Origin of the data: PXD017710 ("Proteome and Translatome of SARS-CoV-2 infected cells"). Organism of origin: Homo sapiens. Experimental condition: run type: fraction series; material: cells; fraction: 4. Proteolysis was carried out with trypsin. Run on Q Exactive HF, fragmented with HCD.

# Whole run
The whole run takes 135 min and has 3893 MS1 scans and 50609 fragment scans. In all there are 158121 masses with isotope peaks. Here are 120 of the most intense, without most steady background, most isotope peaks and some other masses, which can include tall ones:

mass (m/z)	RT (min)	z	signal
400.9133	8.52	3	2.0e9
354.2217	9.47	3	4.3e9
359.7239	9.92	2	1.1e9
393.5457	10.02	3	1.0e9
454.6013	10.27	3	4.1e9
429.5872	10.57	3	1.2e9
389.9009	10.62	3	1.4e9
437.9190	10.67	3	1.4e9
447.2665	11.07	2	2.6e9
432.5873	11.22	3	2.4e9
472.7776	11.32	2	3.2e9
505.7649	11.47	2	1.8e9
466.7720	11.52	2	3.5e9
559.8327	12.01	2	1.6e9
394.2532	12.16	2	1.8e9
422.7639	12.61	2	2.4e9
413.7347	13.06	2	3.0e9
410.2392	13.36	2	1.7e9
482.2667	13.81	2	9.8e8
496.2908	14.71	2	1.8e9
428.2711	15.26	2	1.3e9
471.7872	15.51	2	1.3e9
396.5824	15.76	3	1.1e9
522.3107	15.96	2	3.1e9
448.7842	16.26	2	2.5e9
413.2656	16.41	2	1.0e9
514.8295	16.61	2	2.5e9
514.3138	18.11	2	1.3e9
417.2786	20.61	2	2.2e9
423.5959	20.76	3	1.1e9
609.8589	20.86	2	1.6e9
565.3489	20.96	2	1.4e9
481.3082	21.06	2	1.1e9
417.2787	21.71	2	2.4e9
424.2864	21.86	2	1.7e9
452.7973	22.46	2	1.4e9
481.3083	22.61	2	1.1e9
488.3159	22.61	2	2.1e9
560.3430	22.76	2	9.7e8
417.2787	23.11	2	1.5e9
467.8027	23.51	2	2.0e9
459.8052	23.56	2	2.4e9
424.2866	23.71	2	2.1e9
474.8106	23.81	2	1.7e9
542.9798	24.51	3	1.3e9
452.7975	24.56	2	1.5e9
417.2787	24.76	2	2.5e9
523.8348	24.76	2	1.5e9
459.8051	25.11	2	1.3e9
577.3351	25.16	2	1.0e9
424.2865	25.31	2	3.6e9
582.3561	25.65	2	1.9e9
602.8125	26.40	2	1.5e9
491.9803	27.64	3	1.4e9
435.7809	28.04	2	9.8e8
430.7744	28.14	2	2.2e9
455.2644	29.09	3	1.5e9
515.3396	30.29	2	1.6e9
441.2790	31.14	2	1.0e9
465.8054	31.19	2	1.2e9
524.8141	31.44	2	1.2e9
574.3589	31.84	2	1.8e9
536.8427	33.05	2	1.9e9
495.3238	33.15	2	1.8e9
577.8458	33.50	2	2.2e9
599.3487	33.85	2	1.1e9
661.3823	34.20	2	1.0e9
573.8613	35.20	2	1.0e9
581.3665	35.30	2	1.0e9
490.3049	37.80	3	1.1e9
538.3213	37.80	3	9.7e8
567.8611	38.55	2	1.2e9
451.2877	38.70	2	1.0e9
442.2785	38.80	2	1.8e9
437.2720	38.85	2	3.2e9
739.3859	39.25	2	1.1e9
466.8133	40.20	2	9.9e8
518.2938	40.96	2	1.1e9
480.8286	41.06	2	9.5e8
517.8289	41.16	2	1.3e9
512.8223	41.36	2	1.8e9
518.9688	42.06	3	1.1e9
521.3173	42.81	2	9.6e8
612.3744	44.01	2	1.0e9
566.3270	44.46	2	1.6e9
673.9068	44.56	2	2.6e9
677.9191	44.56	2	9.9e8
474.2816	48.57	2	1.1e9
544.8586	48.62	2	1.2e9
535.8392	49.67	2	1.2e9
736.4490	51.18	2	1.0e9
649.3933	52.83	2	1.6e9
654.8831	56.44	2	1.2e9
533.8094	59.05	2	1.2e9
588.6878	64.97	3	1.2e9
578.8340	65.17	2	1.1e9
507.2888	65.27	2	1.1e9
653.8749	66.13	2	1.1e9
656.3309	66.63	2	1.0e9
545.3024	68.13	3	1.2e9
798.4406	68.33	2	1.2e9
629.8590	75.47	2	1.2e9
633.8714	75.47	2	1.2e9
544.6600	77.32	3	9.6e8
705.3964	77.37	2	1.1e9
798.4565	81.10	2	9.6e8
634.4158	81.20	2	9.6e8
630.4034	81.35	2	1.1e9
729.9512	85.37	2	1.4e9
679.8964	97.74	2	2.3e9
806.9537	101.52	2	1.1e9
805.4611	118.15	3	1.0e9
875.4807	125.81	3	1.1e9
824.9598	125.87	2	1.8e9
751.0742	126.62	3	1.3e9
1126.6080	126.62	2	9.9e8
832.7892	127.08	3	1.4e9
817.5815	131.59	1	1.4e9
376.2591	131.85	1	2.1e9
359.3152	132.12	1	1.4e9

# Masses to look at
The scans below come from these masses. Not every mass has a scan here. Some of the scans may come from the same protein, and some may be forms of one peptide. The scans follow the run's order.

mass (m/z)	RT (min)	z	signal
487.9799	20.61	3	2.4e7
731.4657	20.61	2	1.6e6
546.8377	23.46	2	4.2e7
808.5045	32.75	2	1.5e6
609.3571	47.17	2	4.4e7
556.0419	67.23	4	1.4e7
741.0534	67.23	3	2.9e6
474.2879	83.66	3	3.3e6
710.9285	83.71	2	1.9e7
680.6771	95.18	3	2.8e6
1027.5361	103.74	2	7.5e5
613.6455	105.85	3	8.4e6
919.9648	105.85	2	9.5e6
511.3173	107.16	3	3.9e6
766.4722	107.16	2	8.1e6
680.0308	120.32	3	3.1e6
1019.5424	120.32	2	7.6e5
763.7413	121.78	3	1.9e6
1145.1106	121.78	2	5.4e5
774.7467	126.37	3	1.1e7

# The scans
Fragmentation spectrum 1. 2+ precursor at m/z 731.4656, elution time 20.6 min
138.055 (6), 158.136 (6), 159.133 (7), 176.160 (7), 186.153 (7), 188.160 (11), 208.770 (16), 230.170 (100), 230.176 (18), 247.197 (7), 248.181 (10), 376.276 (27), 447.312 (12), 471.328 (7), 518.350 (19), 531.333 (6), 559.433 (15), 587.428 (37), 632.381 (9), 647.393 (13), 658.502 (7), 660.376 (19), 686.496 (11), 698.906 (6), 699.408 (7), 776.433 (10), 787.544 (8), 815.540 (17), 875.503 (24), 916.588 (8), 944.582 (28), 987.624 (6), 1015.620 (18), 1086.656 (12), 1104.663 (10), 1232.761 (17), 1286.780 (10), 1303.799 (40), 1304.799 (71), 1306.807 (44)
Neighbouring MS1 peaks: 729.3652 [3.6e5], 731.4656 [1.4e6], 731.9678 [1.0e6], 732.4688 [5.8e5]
Candidate sequences:
#1 [TMT6plex]-K[TMT6plex]VEEAAK[TMT6plex] (prob. 99%)
Source protein: SWI/SNF complex subunit SMARCC2 (SMARCC2, Q8TAQ2)
Interpreted peaks: y1 = 376.28, y2 = 447.31, y3 = 518.35, y4 = 647.39, y5 = 776.43, y6 = 875.50, b1 = 587.43, b2 = 686.50, b3 = 815.54, b4 = 944.58, b5 = 1015.62, b6 = 1086.66, a1 = 559.43, a2 = 658.50, a3 = 787.54, a4 = 916.59, a5 = 987.62, cleaved tag = 230.17

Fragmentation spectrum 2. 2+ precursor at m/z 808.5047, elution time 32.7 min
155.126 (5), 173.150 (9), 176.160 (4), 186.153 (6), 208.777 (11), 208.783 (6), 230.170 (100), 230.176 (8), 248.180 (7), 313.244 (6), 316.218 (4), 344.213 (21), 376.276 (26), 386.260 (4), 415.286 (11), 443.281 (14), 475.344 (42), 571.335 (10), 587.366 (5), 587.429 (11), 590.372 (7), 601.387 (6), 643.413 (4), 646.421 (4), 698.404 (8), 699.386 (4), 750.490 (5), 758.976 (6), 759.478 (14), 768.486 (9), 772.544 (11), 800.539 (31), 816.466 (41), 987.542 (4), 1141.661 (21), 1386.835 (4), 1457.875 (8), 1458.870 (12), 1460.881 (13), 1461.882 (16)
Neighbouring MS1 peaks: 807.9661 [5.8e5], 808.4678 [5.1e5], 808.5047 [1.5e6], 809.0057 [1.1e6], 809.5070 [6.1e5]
Candidate sequences:
#1 [TMT6plex]-NVK[TMT6plex]PEDVK[TMT6plex] (prob. 99%)
Source protein: Mitochondrial-processing peptidase subunit alpha (PMPCA, Q10713)
Interpreted peaks: y1 = 376.28, y2 = 475.34, y3 = 590.37, y5 = 816.47, y6++ = 587.37, b1 = 344.21, b2 = 443.28, b3 = 800.54, b6 = 1141.66, b6++ = 571.34, a1 = 316.22, a2 = 415.29, a3 = 772.54, int K[TMT6plex]PED = 699.39, cleaved tag = 230.17

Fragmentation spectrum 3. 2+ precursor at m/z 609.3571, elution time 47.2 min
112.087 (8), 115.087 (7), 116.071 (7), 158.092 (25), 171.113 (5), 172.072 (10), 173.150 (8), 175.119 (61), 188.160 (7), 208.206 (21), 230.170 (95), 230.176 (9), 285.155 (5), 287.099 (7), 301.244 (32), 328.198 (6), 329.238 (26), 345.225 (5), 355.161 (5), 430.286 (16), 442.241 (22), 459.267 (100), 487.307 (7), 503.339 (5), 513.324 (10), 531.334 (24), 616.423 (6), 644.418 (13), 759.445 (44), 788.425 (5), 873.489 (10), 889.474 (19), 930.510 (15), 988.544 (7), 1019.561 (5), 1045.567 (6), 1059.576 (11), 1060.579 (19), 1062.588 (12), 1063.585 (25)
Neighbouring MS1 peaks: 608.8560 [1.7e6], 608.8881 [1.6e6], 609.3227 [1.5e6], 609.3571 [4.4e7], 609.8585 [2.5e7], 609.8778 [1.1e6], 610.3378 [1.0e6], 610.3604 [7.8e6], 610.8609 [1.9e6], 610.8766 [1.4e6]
Candidate sequences:
#1 [TMT6plex]-VTTLDNGLR (prob. 99%)
Source protein: Mitochondrial-processing peptidase subunit alpha (PMPCA, Q10713)
Interpreted peaks: y1 = 175.12, y3 = 345.23, y4 = 459.27, y7 = 788.43, y8 = 889.47, b1 = 329.24, b2 = 430.29, b3 = 531.33, b4 = 644.42, b5 = 759.45, b6 = 873.49, b7 = 930.51, y1-NH3 = 158.09, y3-NH3 = 328.20, y4-NH3 = 442.24, b3-H2O = 513.32, a1 = 301.24, a3 = 503.34, a4 = 616.42, int GL = 171.11, int NG = 172.07, int NGL = 285.16, int DNG = 287.10, immonium R-NH3 = 112.09, cleaved tag = 230.17

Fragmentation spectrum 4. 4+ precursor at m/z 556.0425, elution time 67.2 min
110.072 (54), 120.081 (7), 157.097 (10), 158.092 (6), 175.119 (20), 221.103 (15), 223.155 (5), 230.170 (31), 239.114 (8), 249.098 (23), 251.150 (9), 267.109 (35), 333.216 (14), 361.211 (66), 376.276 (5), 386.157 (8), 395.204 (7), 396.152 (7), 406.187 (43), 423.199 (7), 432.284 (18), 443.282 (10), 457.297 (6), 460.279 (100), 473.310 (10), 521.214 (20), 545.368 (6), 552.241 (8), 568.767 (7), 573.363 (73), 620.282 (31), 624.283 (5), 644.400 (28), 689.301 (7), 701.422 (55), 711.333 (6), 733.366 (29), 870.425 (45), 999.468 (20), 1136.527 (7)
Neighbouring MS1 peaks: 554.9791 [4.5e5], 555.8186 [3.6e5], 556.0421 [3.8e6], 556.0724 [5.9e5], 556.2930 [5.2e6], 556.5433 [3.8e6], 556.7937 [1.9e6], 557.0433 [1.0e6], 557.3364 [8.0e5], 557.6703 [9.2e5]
Candidate sequences:
#1 [TMT6plex]-MVLAGVGVEHEHLVDC[Carbamidomethyl]AR (prob. 99%)
Source protein: Mitochondrial-processing peptidase subunit alpha (PMPCA, Q10713)
Interpreted peaks: y1 = 175.12, y3 = 406.19, y4 = 521.21, y5 = 620.28, y6 = 733.37, y7 = 870.43, y8 = 999.47, y9 = 1136.53, y9++ = 568.77, y12++ = 711.33, b1 = 361.21, b2 = 460.28, b3 = 573.36, b4 = 644.40, b5 = 701.42, y1-NH3 = 158.09, y10-H2O++ = 624.28, a1 = 333.22, a2 = 432.28, a3 = 545.37, int GV = 157.10, int HL-CO = 223.16, int EH-CO = 239.11, int EH-H2O = 249.10, int HL = 251.15, int EH = 267.11, int EHE = 396.15, int GVEH = 423.20, immonium H = 110.07, cleaved tag = 230.17

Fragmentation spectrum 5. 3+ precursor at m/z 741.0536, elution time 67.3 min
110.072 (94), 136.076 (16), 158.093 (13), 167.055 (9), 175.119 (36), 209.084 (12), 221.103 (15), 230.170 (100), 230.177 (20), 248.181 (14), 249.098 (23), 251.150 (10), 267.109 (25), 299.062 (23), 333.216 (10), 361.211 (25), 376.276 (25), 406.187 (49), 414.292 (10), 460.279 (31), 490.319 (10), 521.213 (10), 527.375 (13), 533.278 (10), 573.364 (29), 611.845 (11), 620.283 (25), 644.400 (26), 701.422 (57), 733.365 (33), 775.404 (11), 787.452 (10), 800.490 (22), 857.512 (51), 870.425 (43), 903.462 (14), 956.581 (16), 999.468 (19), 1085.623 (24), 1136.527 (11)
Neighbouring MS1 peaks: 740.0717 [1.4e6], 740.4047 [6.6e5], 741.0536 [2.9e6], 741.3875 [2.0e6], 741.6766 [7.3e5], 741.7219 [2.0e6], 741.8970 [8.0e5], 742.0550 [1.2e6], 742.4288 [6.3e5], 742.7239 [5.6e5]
Same neutral mass as scan 4, in a different charge state and at about the same time. Recurring here: that scan's y1, y3, y4, y5, y6, y7, y8 and y9.
Candidate sequences:
#1 [TMT6plex]-MVLAGVGVEHEHLVDC[Carbamidomethyl]AR (prob. 99%)
Source protein: Mitochondrial-processing peptidase subunit alpha (PMPCA, Q10713)
Interpreted peaks: y1 = 175.12, y3 = 406.19, y4 = 521.21, y5 = 620.28, y6 = 733.37, y7 = 870.43, y8 = 999.47, y9 = 1136.53, b1 = 361.21, b2 = 460.28, b3 = 573.36, b4 = 644.40, b5 = 701.42, b6 = 800.49, b7 = 857.51, b8 = 956.58, b9 = 1085.62, b10++ = 611.85, y1-NH3 = 158.09, a1 = 333.22, int EH-H2O = 249.10, int HL = 251.15, int EH = 267.11, immonium H = 110.07, cleaved tag = 230.17

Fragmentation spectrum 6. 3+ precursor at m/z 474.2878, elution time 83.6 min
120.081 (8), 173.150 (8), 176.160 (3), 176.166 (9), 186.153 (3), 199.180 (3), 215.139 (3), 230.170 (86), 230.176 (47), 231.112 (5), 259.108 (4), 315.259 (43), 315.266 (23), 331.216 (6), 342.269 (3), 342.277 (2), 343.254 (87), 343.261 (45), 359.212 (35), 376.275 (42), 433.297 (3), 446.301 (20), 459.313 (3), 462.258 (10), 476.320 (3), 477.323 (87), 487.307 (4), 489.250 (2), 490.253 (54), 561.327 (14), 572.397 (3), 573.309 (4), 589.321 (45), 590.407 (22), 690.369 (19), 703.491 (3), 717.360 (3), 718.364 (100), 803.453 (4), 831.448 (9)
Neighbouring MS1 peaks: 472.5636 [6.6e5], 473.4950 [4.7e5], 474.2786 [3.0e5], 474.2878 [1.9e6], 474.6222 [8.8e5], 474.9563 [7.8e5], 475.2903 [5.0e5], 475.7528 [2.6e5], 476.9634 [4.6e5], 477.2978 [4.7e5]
Candidate sequences:
#1 [TMT6plex]-EMVEIITK[TMT6plex] (prob. 99%)
Source protein: Mitochondrial-processing peptidase subunit alpha (PMPCA, Q10713)
Interpreted peaks: y1 = 376.28, y2 = 477.32, y3 = 590.41, y4 = 703.49, b1 = 359.21, b2 = 490.25, b3 = 589.32, b4 = 718.36, b5 = 831.45, y2-H2O = 459.31, y3-H2O = 572.40, a1 = 331.22, a2 = 462.26, a3 = 561.33, a4 = 690.37, a5 = 803.45, int IT = 215.14, cleaved tag = 230.17

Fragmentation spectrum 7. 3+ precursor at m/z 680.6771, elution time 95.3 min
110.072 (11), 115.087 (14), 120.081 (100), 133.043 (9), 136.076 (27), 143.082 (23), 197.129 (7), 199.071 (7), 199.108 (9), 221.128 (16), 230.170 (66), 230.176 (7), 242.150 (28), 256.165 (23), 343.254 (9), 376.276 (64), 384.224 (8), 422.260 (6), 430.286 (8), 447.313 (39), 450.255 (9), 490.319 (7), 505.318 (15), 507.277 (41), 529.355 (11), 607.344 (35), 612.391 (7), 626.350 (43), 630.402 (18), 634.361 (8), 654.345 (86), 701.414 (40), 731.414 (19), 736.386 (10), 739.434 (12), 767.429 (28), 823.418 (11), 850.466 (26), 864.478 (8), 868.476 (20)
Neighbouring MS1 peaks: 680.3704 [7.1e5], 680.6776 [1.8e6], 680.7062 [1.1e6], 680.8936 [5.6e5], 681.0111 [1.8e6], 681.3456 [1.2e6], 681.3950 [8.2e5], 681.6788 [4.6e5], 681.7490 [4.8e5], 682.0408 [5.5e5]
Candidate sequences:
#1 [TMT6plex]-GYGFITFSDSEC[Carbamidomethyl]AK[TMT6plex] (prob. 99%)
Source protein: RNA-binding protein 39 (RBM39, Q14498)
Interpreted peaks: y1 = 376.28, y2 = 447.31, y3 = 607.34, y4 = 736.39, y5 = 823.42, b2 = 450.26, b3 = 507.28, b4 = 654.35, b5 = 767.43, b6 = 868.48, y2-NH3 = 430.29, b6-H2O = 850.47, a2 = 422.26, a4 = 626.35, a5 = 739.43, immonium F = 120.08, immonium C(cam) = 133.04, immonium Y = 136.08, cleaved tag = 230.17
Probable co-eluting peptide: [TMT6plex]-ISVTVSETFDPEEK[TMT6plex], charge 3, m/z 680.37; its peaks: y2 = 505.32, b3 = 529.36, b4 = 630.40, y3 = 634.36, y4 = 731.41

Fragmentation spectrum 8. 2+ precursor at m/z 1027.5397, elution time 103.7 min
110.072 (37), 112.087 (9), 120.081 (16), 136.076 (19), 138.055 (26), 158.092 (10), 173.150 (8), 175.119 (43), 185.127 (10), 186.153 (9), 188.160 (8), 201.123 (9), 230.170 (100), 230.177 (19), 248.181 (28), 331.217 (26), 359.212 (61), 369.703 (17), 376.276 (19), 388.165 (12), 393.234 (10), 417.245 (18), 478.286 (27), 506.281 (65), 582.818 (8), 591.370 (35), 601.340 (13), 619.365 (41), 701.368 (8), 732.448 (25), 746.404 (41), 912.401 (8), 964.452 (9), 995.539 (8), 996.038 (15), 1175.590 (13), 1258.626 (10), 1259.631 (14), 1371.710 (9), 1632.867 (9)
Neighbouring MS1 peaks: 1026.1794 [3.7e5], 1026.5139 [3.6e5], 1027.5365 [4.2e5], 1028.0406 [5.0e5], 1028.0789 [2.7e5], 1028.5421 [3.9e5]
Candidate sequences:
#1 [TMT6plex]-EFILM[Oxidation]GGTVDTVELER (prob. 99%)
Source protein: Mitochondrial-processing peptidase subunit alpha (PMPCA, Q10713)
Interpreted peaks: y1 = 175.12, y3 = 417.25, y6 = 746.40, y11 = 1175.59, b1 = 359.21, b2 = 506.28, b3 = 619.37, b4 = 732.45, y1-NH3 = 158.09, y12-CH4SO = 1258.63, y13-CH4SO = 1371.71, a1 = 331.22, a2 = 478.29, a3 = 591.37, prec-CH4SO++ = 995.54, int TV = 201.12, immonium R-NH3 = 112.09, immonium F = 120.08, cleaved tag = 230.17, prec-CH4SO++ isotope = 996.04, y12-CH4SO isotope = 1259.63

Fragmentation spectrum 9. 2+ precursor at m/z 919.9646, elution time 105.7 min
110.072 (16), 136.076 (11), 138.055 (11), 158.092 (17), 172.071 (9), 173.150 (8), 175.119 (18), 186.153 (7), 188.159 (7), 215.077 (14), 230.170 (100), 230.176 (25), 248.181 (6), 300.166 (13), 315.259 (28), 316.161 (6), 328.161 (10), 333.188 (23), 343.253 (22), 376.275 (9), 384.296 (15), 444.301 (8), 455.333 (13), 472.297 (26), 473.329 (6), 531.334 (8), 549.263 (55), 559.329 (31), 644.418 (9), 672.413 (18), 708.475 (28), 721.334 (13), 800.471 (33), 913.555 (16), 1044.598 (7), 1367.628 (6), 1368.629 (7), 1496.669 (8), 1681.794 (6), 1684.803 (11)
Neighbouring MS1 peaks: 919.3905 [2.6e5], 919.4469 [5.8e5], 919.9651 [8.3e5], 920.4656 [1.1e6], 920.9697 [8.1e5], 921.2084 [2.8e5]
Candidate sequences:
#1 [TMT6plex]-IESIQLMMDSETGR (prob. 99%)
Source protein: RNA-binding protein 39 (RBM39, Q14498)
Interpreted peaks: y1 = 175.12, y3 = 333.19, y5 = 549.26, y12 = 1367.63, y13 = 1496.67, b1 = 343.25, b2 = 472.30, b3 = 559.33, b4 = 672.41, b5 = 800.47, b6 = 913.56, b7 = 1044.60, y1-NH3 = 158.09, y3-NH3 = 316.16, a1 = 315.26, a2 = 444.30, a3 = 531.33, a4 = 644.42, cleaved tag = 230.17, y12 isotope = 1368.63

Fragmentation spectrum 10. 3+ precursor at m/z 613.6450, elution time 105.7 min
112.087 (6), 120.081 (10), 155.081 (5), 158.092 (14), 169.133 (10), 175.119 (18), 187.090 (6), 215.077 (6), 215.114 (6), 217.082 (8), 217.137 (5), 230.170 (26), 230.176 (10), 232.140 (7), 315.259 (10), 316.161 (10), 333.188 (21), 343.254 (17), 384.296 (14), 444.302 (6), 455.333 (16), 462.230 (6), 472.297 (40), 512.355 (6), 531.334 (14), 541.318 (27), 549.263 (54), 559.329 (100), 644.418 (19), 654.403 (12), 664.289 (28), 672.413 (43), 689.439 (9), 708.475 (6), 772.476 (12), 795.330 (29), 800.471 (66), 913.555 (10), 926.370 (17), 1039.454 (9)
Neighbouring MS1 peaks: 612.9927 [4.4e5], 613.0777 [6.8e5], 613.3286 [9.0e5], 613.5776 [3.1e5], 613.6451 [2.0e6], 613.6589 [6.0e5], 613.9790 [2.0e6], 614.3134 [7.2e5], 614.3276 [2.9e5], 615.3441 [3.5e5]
Same neutral mass as scan 9, at another charge and at about the same time. Recurring here: that scan's b2, b3, b4, b5, b6, y1, y3 and y5.
Candidate sequences:
#1 [TMT6plex]-IESIQLMMDSETGR (prob. 99%)
Source protein: RNA-binding protein 39 (RBM39, Q14498)
Interpreted peaks: y1 = 175.12, y2 = 232.14, y3 = 333.19, y4 = 462.23, y5 = 549.26, y6 = 664.29, y7 = 795.33, y8 = 926.37, y9 = 1039.45, b1 = 343.25, b2 = 472.30, b3 = 559.33, b4 = 672.41, b5 = 800.47, b6 = 913.56, y1-NH3 = 158.09, y2-NH3 = 215.11, y3-NH3 = 316.16, b3-H2O = 541.32, b4-H2O = 654.40, a1 = 315.26, a2 = 444.30, a3 = 531.33, a4 = 644.42, a5 = 772.48, int ES = 217.08, immonium R-NH3 = 112.09, cleaved tag = 230.17

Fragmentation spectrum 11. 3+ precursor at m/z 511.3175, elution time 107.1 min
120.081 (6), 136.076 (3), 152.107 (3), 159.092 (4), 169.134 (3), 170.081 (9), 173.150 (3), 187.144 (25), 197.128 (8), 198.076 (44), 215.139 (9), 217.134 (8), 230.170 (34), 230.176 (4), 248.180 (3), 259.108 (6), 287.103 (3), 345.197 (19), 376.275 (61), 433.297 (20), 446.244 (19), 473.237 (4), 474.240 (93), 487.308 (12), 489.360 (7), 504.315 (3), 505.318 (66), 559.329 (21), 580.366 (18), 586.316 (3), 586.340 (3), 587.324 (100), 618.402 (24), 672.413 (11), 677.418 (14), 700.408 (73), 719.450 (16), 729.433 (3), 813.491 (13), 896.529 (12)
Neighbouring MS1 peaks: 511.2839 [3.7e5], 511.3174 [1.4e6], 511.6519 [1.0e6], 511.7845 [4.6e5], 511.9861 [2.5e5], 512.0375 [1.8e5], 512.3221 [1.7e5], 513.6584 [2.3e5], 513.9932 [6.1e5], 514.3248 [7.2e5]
Candidate sequences:
#1 [TMT6plex]-DEILLTLEK[TMT6plex] (prob. 99%)
Source protein: Mitochondrial-processing peptidase subunit alpha (PMPCA, Q10713)
Interpreted peaks: y1 = 376.28, y2 = 505.32, y3 = 618.40, y4 = 719.45, b1 = 345.20, b2 = 474.24, b3 = 587.32, b4 = 700.41, b5 = 813.49, y2-H2O = 487.31, b6-H2O = 896.53, a2 = 446.24, a3 = 559.33, a4 = 672.41, int LT-CO = 187.14, int LT-H2O = 197.13, int LT = 215.14, cleaved tag = 230.17

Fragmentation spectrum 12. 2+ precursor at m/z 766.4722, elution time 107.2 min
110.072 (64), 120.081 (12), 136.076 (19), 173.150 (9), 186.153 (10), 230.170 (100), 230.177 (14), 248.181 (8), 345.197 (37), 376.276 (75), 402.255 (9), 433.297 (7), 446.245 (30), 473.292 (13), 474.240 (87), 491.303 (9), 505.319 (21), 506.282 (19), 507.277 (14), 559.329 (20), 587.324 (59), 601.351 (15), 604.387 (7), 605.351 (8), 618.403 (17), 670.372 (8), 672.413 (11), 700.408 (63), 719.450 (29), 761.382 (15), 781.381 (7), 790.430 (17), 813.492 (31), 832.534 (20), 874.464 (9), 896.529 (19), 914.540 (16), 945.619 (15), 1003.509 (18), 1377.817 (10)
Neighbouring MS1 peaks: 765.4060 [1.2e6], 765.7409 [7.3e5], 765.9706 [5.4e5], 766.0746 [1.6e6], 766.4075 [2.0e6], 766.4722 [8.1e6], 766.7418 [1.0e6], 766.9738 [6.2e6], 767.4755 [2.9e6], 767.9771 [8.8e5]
Same neutral mass as scan 11, at another charge and at about the same time. The peaks in common include scan 11's b2, b3, b4, b5, y1, y2, y3 and y4.
Candidate sequences:
#1 [TMT6plex]-DEILLTLEK[TMT6plex] (prob. 99%)
Source protein: Mitochondrial-processing peptidase subunit alpha (PMPCA, Q10713)
Interpreted peaks: y1 = 376.28, y2 = 505.32, y3 = 618.40, y4 = 719.45, y5 = 832.53, y6 = 945.62, b1 = 345.20, b2 = 474.24, b3 = 587.32, b4 = 700.41, b5 = 813.49, b6 = 914.54, b6-H2O = 896.53, a2 = 446.25, a3 = 559.33, a4 = 672.41, cleaved tag = 230.17

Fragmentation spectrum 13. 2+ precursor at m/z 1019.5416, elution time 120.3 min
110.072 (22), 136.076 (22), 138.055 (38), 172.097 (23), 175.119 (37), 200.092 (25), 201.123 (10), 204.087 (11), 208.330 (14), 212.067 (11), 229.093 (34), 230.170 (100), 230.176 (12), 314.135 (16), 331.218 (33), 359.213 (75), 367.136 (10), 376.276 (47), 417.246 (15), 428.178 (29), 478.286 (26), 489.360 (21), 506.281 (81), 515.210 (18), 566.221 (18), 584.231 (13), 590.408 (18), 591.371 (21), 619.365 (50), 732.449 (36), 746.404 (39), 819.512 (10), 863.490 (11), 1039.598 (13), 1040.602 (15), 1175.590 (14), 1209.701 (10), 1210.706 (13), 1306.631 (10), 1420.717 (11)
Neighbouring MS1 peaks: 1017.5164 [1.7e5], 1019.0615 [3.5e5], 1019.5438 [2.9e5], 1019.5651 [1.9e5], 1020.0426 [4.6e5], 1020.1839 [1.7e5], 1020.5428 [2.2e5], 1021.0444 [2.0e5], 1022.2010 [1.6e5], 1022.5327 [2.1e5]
Relative to scan 8, this peptide measures about 16.00 Da lighter. Shared peaks include scan 8's b1, b2, b3, b4, y1, y3, y6 and y11.
Candidate sequences:
#1 [TMT6plex]-EFILMGGTVDTVELER (prob. 99%)
Source protein: Mitochondrial-processing peptidase subunit alpha (PMPCA, Q10713)
Interpreted peaks: y1 = 175.12, y3 = 417.25, y6 = 746.40, y11 = 1175.59, y12 = 1306.63, b1 = 359.21, b2 = 506.28, b3 = 619.37, b4 = 732.45, b5 = 863.49, a1 = 331.22, a2 = 478.29, a3 = 591.37, int TV = 201.12, cleaved tag = 230.17

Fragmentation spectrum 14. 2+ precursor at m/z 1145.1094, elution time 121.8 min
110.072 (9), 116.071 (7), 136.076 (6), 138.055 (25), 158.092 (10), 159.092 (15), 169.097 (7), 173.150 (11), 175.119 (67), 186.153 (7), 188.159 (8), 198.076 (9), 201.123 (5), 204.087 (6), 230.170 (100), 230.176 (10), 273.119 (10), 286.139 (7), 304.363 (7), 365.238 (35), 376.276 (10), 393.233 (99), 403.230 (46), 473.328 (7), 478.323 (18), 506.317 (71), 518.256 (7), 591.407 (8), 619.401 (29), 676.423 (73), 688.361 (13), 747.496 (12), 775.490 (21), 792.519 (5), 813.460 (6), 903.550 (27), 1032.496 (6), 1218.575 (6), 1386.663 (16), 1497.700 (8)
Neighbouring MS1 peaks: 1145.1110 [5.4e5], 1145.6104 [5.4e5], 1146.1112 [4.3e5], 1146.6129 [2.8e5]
Candidate sequences:
#1 [TMT6plex]-YLLGVQPAWGSAEAVDIDR (prob. 99%)
Source protein: Mitochondrial-processing peptidase subunit alpha (PMPCA, Q10713)
Interpreted peaks: y1 = 175.12, y3 = 403.23, y4 = 518.26, y6 = 688.36, y10 = 1032.50, y11 = 1218.58, y13 = 1386.66, b1 = 393.23, b2 = 506.32, b3 = 619.40, b4 = 676.42, b5 = 775.49, b6 = 903.55, y1-NH3 = 158.09, y2-NH3 = 273.12, y14-NH3 = 1497.70, a1 = 365.24, a2 = 478.32, a3 = 591.41, a5 = 747.50, int PA = 169.10, int AVD = 286.14, immonium Y = 136.08, immonium W = 159.09, cleaved tag = 230.17

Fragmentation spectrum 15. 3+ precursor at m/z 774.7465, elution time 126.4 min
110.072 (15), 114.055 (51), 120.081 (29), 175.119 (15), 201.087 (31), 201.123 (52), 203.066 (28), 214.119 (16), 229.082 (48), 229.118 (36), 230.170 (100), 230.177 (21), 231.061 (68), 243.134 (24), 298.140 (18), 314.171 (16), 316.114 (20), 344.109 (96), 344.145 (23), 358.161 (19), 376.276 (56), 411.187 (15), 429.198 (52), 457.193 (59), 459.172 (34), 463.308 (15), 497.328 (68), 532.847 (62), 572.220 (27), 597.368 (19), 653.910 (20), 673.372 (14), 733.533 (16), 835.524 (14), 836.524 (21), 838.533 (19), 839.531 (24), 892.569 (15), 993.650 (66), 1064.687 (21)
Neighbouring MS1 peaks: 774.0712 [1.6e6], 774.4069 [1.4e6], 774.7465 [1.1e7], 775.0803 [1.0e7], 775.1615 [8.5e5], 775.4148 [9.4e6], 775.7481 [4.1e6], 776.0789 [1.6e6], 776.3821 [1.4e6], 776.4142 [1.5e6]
Candidate sequences:
#1 [Acetyl]-ADDIDIEAMLEAPYK[TMT6plex]K[TMT6plex] (prob. 99%)
Source protein: RNA-binding protein 39 (RBM39, Q14498)
Interpreted peaks: y1 = 376.28, y2 = 733.53, y4 = 993.65, y4++ = 497.33, y5 = 1064.69, y5++ = 532.85, y6++ = 597.37, y7++ = 653.91, b1 = 114.06, b2 = 229.08, b3 = 344.11, b4 = 457.19, b5 = 572.22, a2 = 201.09, a3 = 316.11, a4 = 429.20, int DI-CO = 201.12, int DD-CO = 203.07, int DI = 229.12, int DD = 231.06, int IE = 243.13, int EAP = 298.14, int IEA = 314.17, int DDI = 344.15, int DIE = 358.16, int DDID = 459.17, cleaved tag = 230.17

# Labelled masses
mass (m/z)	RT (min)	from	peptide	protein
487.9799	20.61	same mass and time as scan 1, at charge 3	[TMT6plex]-K[TMT6plex]VEEAAK[TMT6plex]	SMARCC2
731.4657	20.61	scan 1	[TMT6plex]-K[TMT6plex]VEEAAK[TMT6plex]	SMARCC2
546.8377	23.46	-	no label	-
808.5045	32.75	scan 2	[TMT6plex]-NVK[TMT6plex]PEDVK[TMT6plex]	PMPCA
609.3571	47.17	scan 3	[TMT6plex]-VTTLDNGLR	PMPCA
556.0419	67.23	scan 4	[TMT6plex]-MVLAGVGVEHEHLVDC[Carbamidomethyl]AR	PMPCA
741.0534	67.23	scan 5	[TMT6plex]-MVLAGVGVEHEHLVDC[Carbamidomethyl]AR	PMPCA
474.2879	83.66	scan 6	[TMT6plex]-EMVEIITK[TMT6plex]	PMPCA
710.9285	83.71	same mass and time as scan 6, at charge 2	[TMT6plex]-EMVEIITK[TMT6plex]	PMPCA
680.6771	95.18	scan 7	[TMT6plex]-GYGFITFSDSEC[Carbamidomethyl]AK[TMT6plex]	RBM39
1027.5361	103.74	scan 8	[TMT6plex]-EFILM[Oxidation]GGTVDTVELER	PMPCA
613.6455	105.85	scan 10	[TMT6plex]-IESIQLMMDSETGR	RBM39
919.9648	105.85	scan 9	[TMT6plex]-IESIQLMMDSETGR	RBM39
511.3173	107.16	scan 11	[TMT6plex]-DEILLTLEK[TMT6plex]	PMPCA
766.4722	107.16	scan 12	[TMT6plex]-DEILLTLEK[TMT6plex]	PMPCA
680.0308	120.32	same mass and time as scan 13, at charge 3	[TMT6plex]-EFILMGGTVDTVELER	PMPCA
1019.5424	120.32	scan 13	[TMT6plex]-EFILMGGTVDTVELER	PMPCA
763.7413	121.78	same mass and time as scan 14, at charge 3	[TMT6plex]-YLLGVQPAWGSAEAVDIDR	PMPCA
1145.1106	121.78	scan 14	[TMT6plex]-YLLGVQPAWGSAEAVDIDR	PMPCA
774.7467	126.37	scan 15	[Acetyl]-ADDIDIEAMLEAPYK[TMT6plex]K[TMT6plex]	RBM39

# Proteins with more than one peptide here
- Scans 2, 3, 4, 5, 6, 8, 11, 12, 13 and 14: 7 peptides of Mitochondrial-processing peptidase subunit alpha (PMPCA, Q10713). These scans cover residues 69-77, 127-135, 251-268, 270-288, 403-426 and 471-478 of its 525 residues.
- Scans 7, 9, 10 and 15: 3 peptides of RNA-binding protein 39 (RBM39, Q14498). These scans cover residues 2-17, 276-289 and 292-305 of its 530 residues.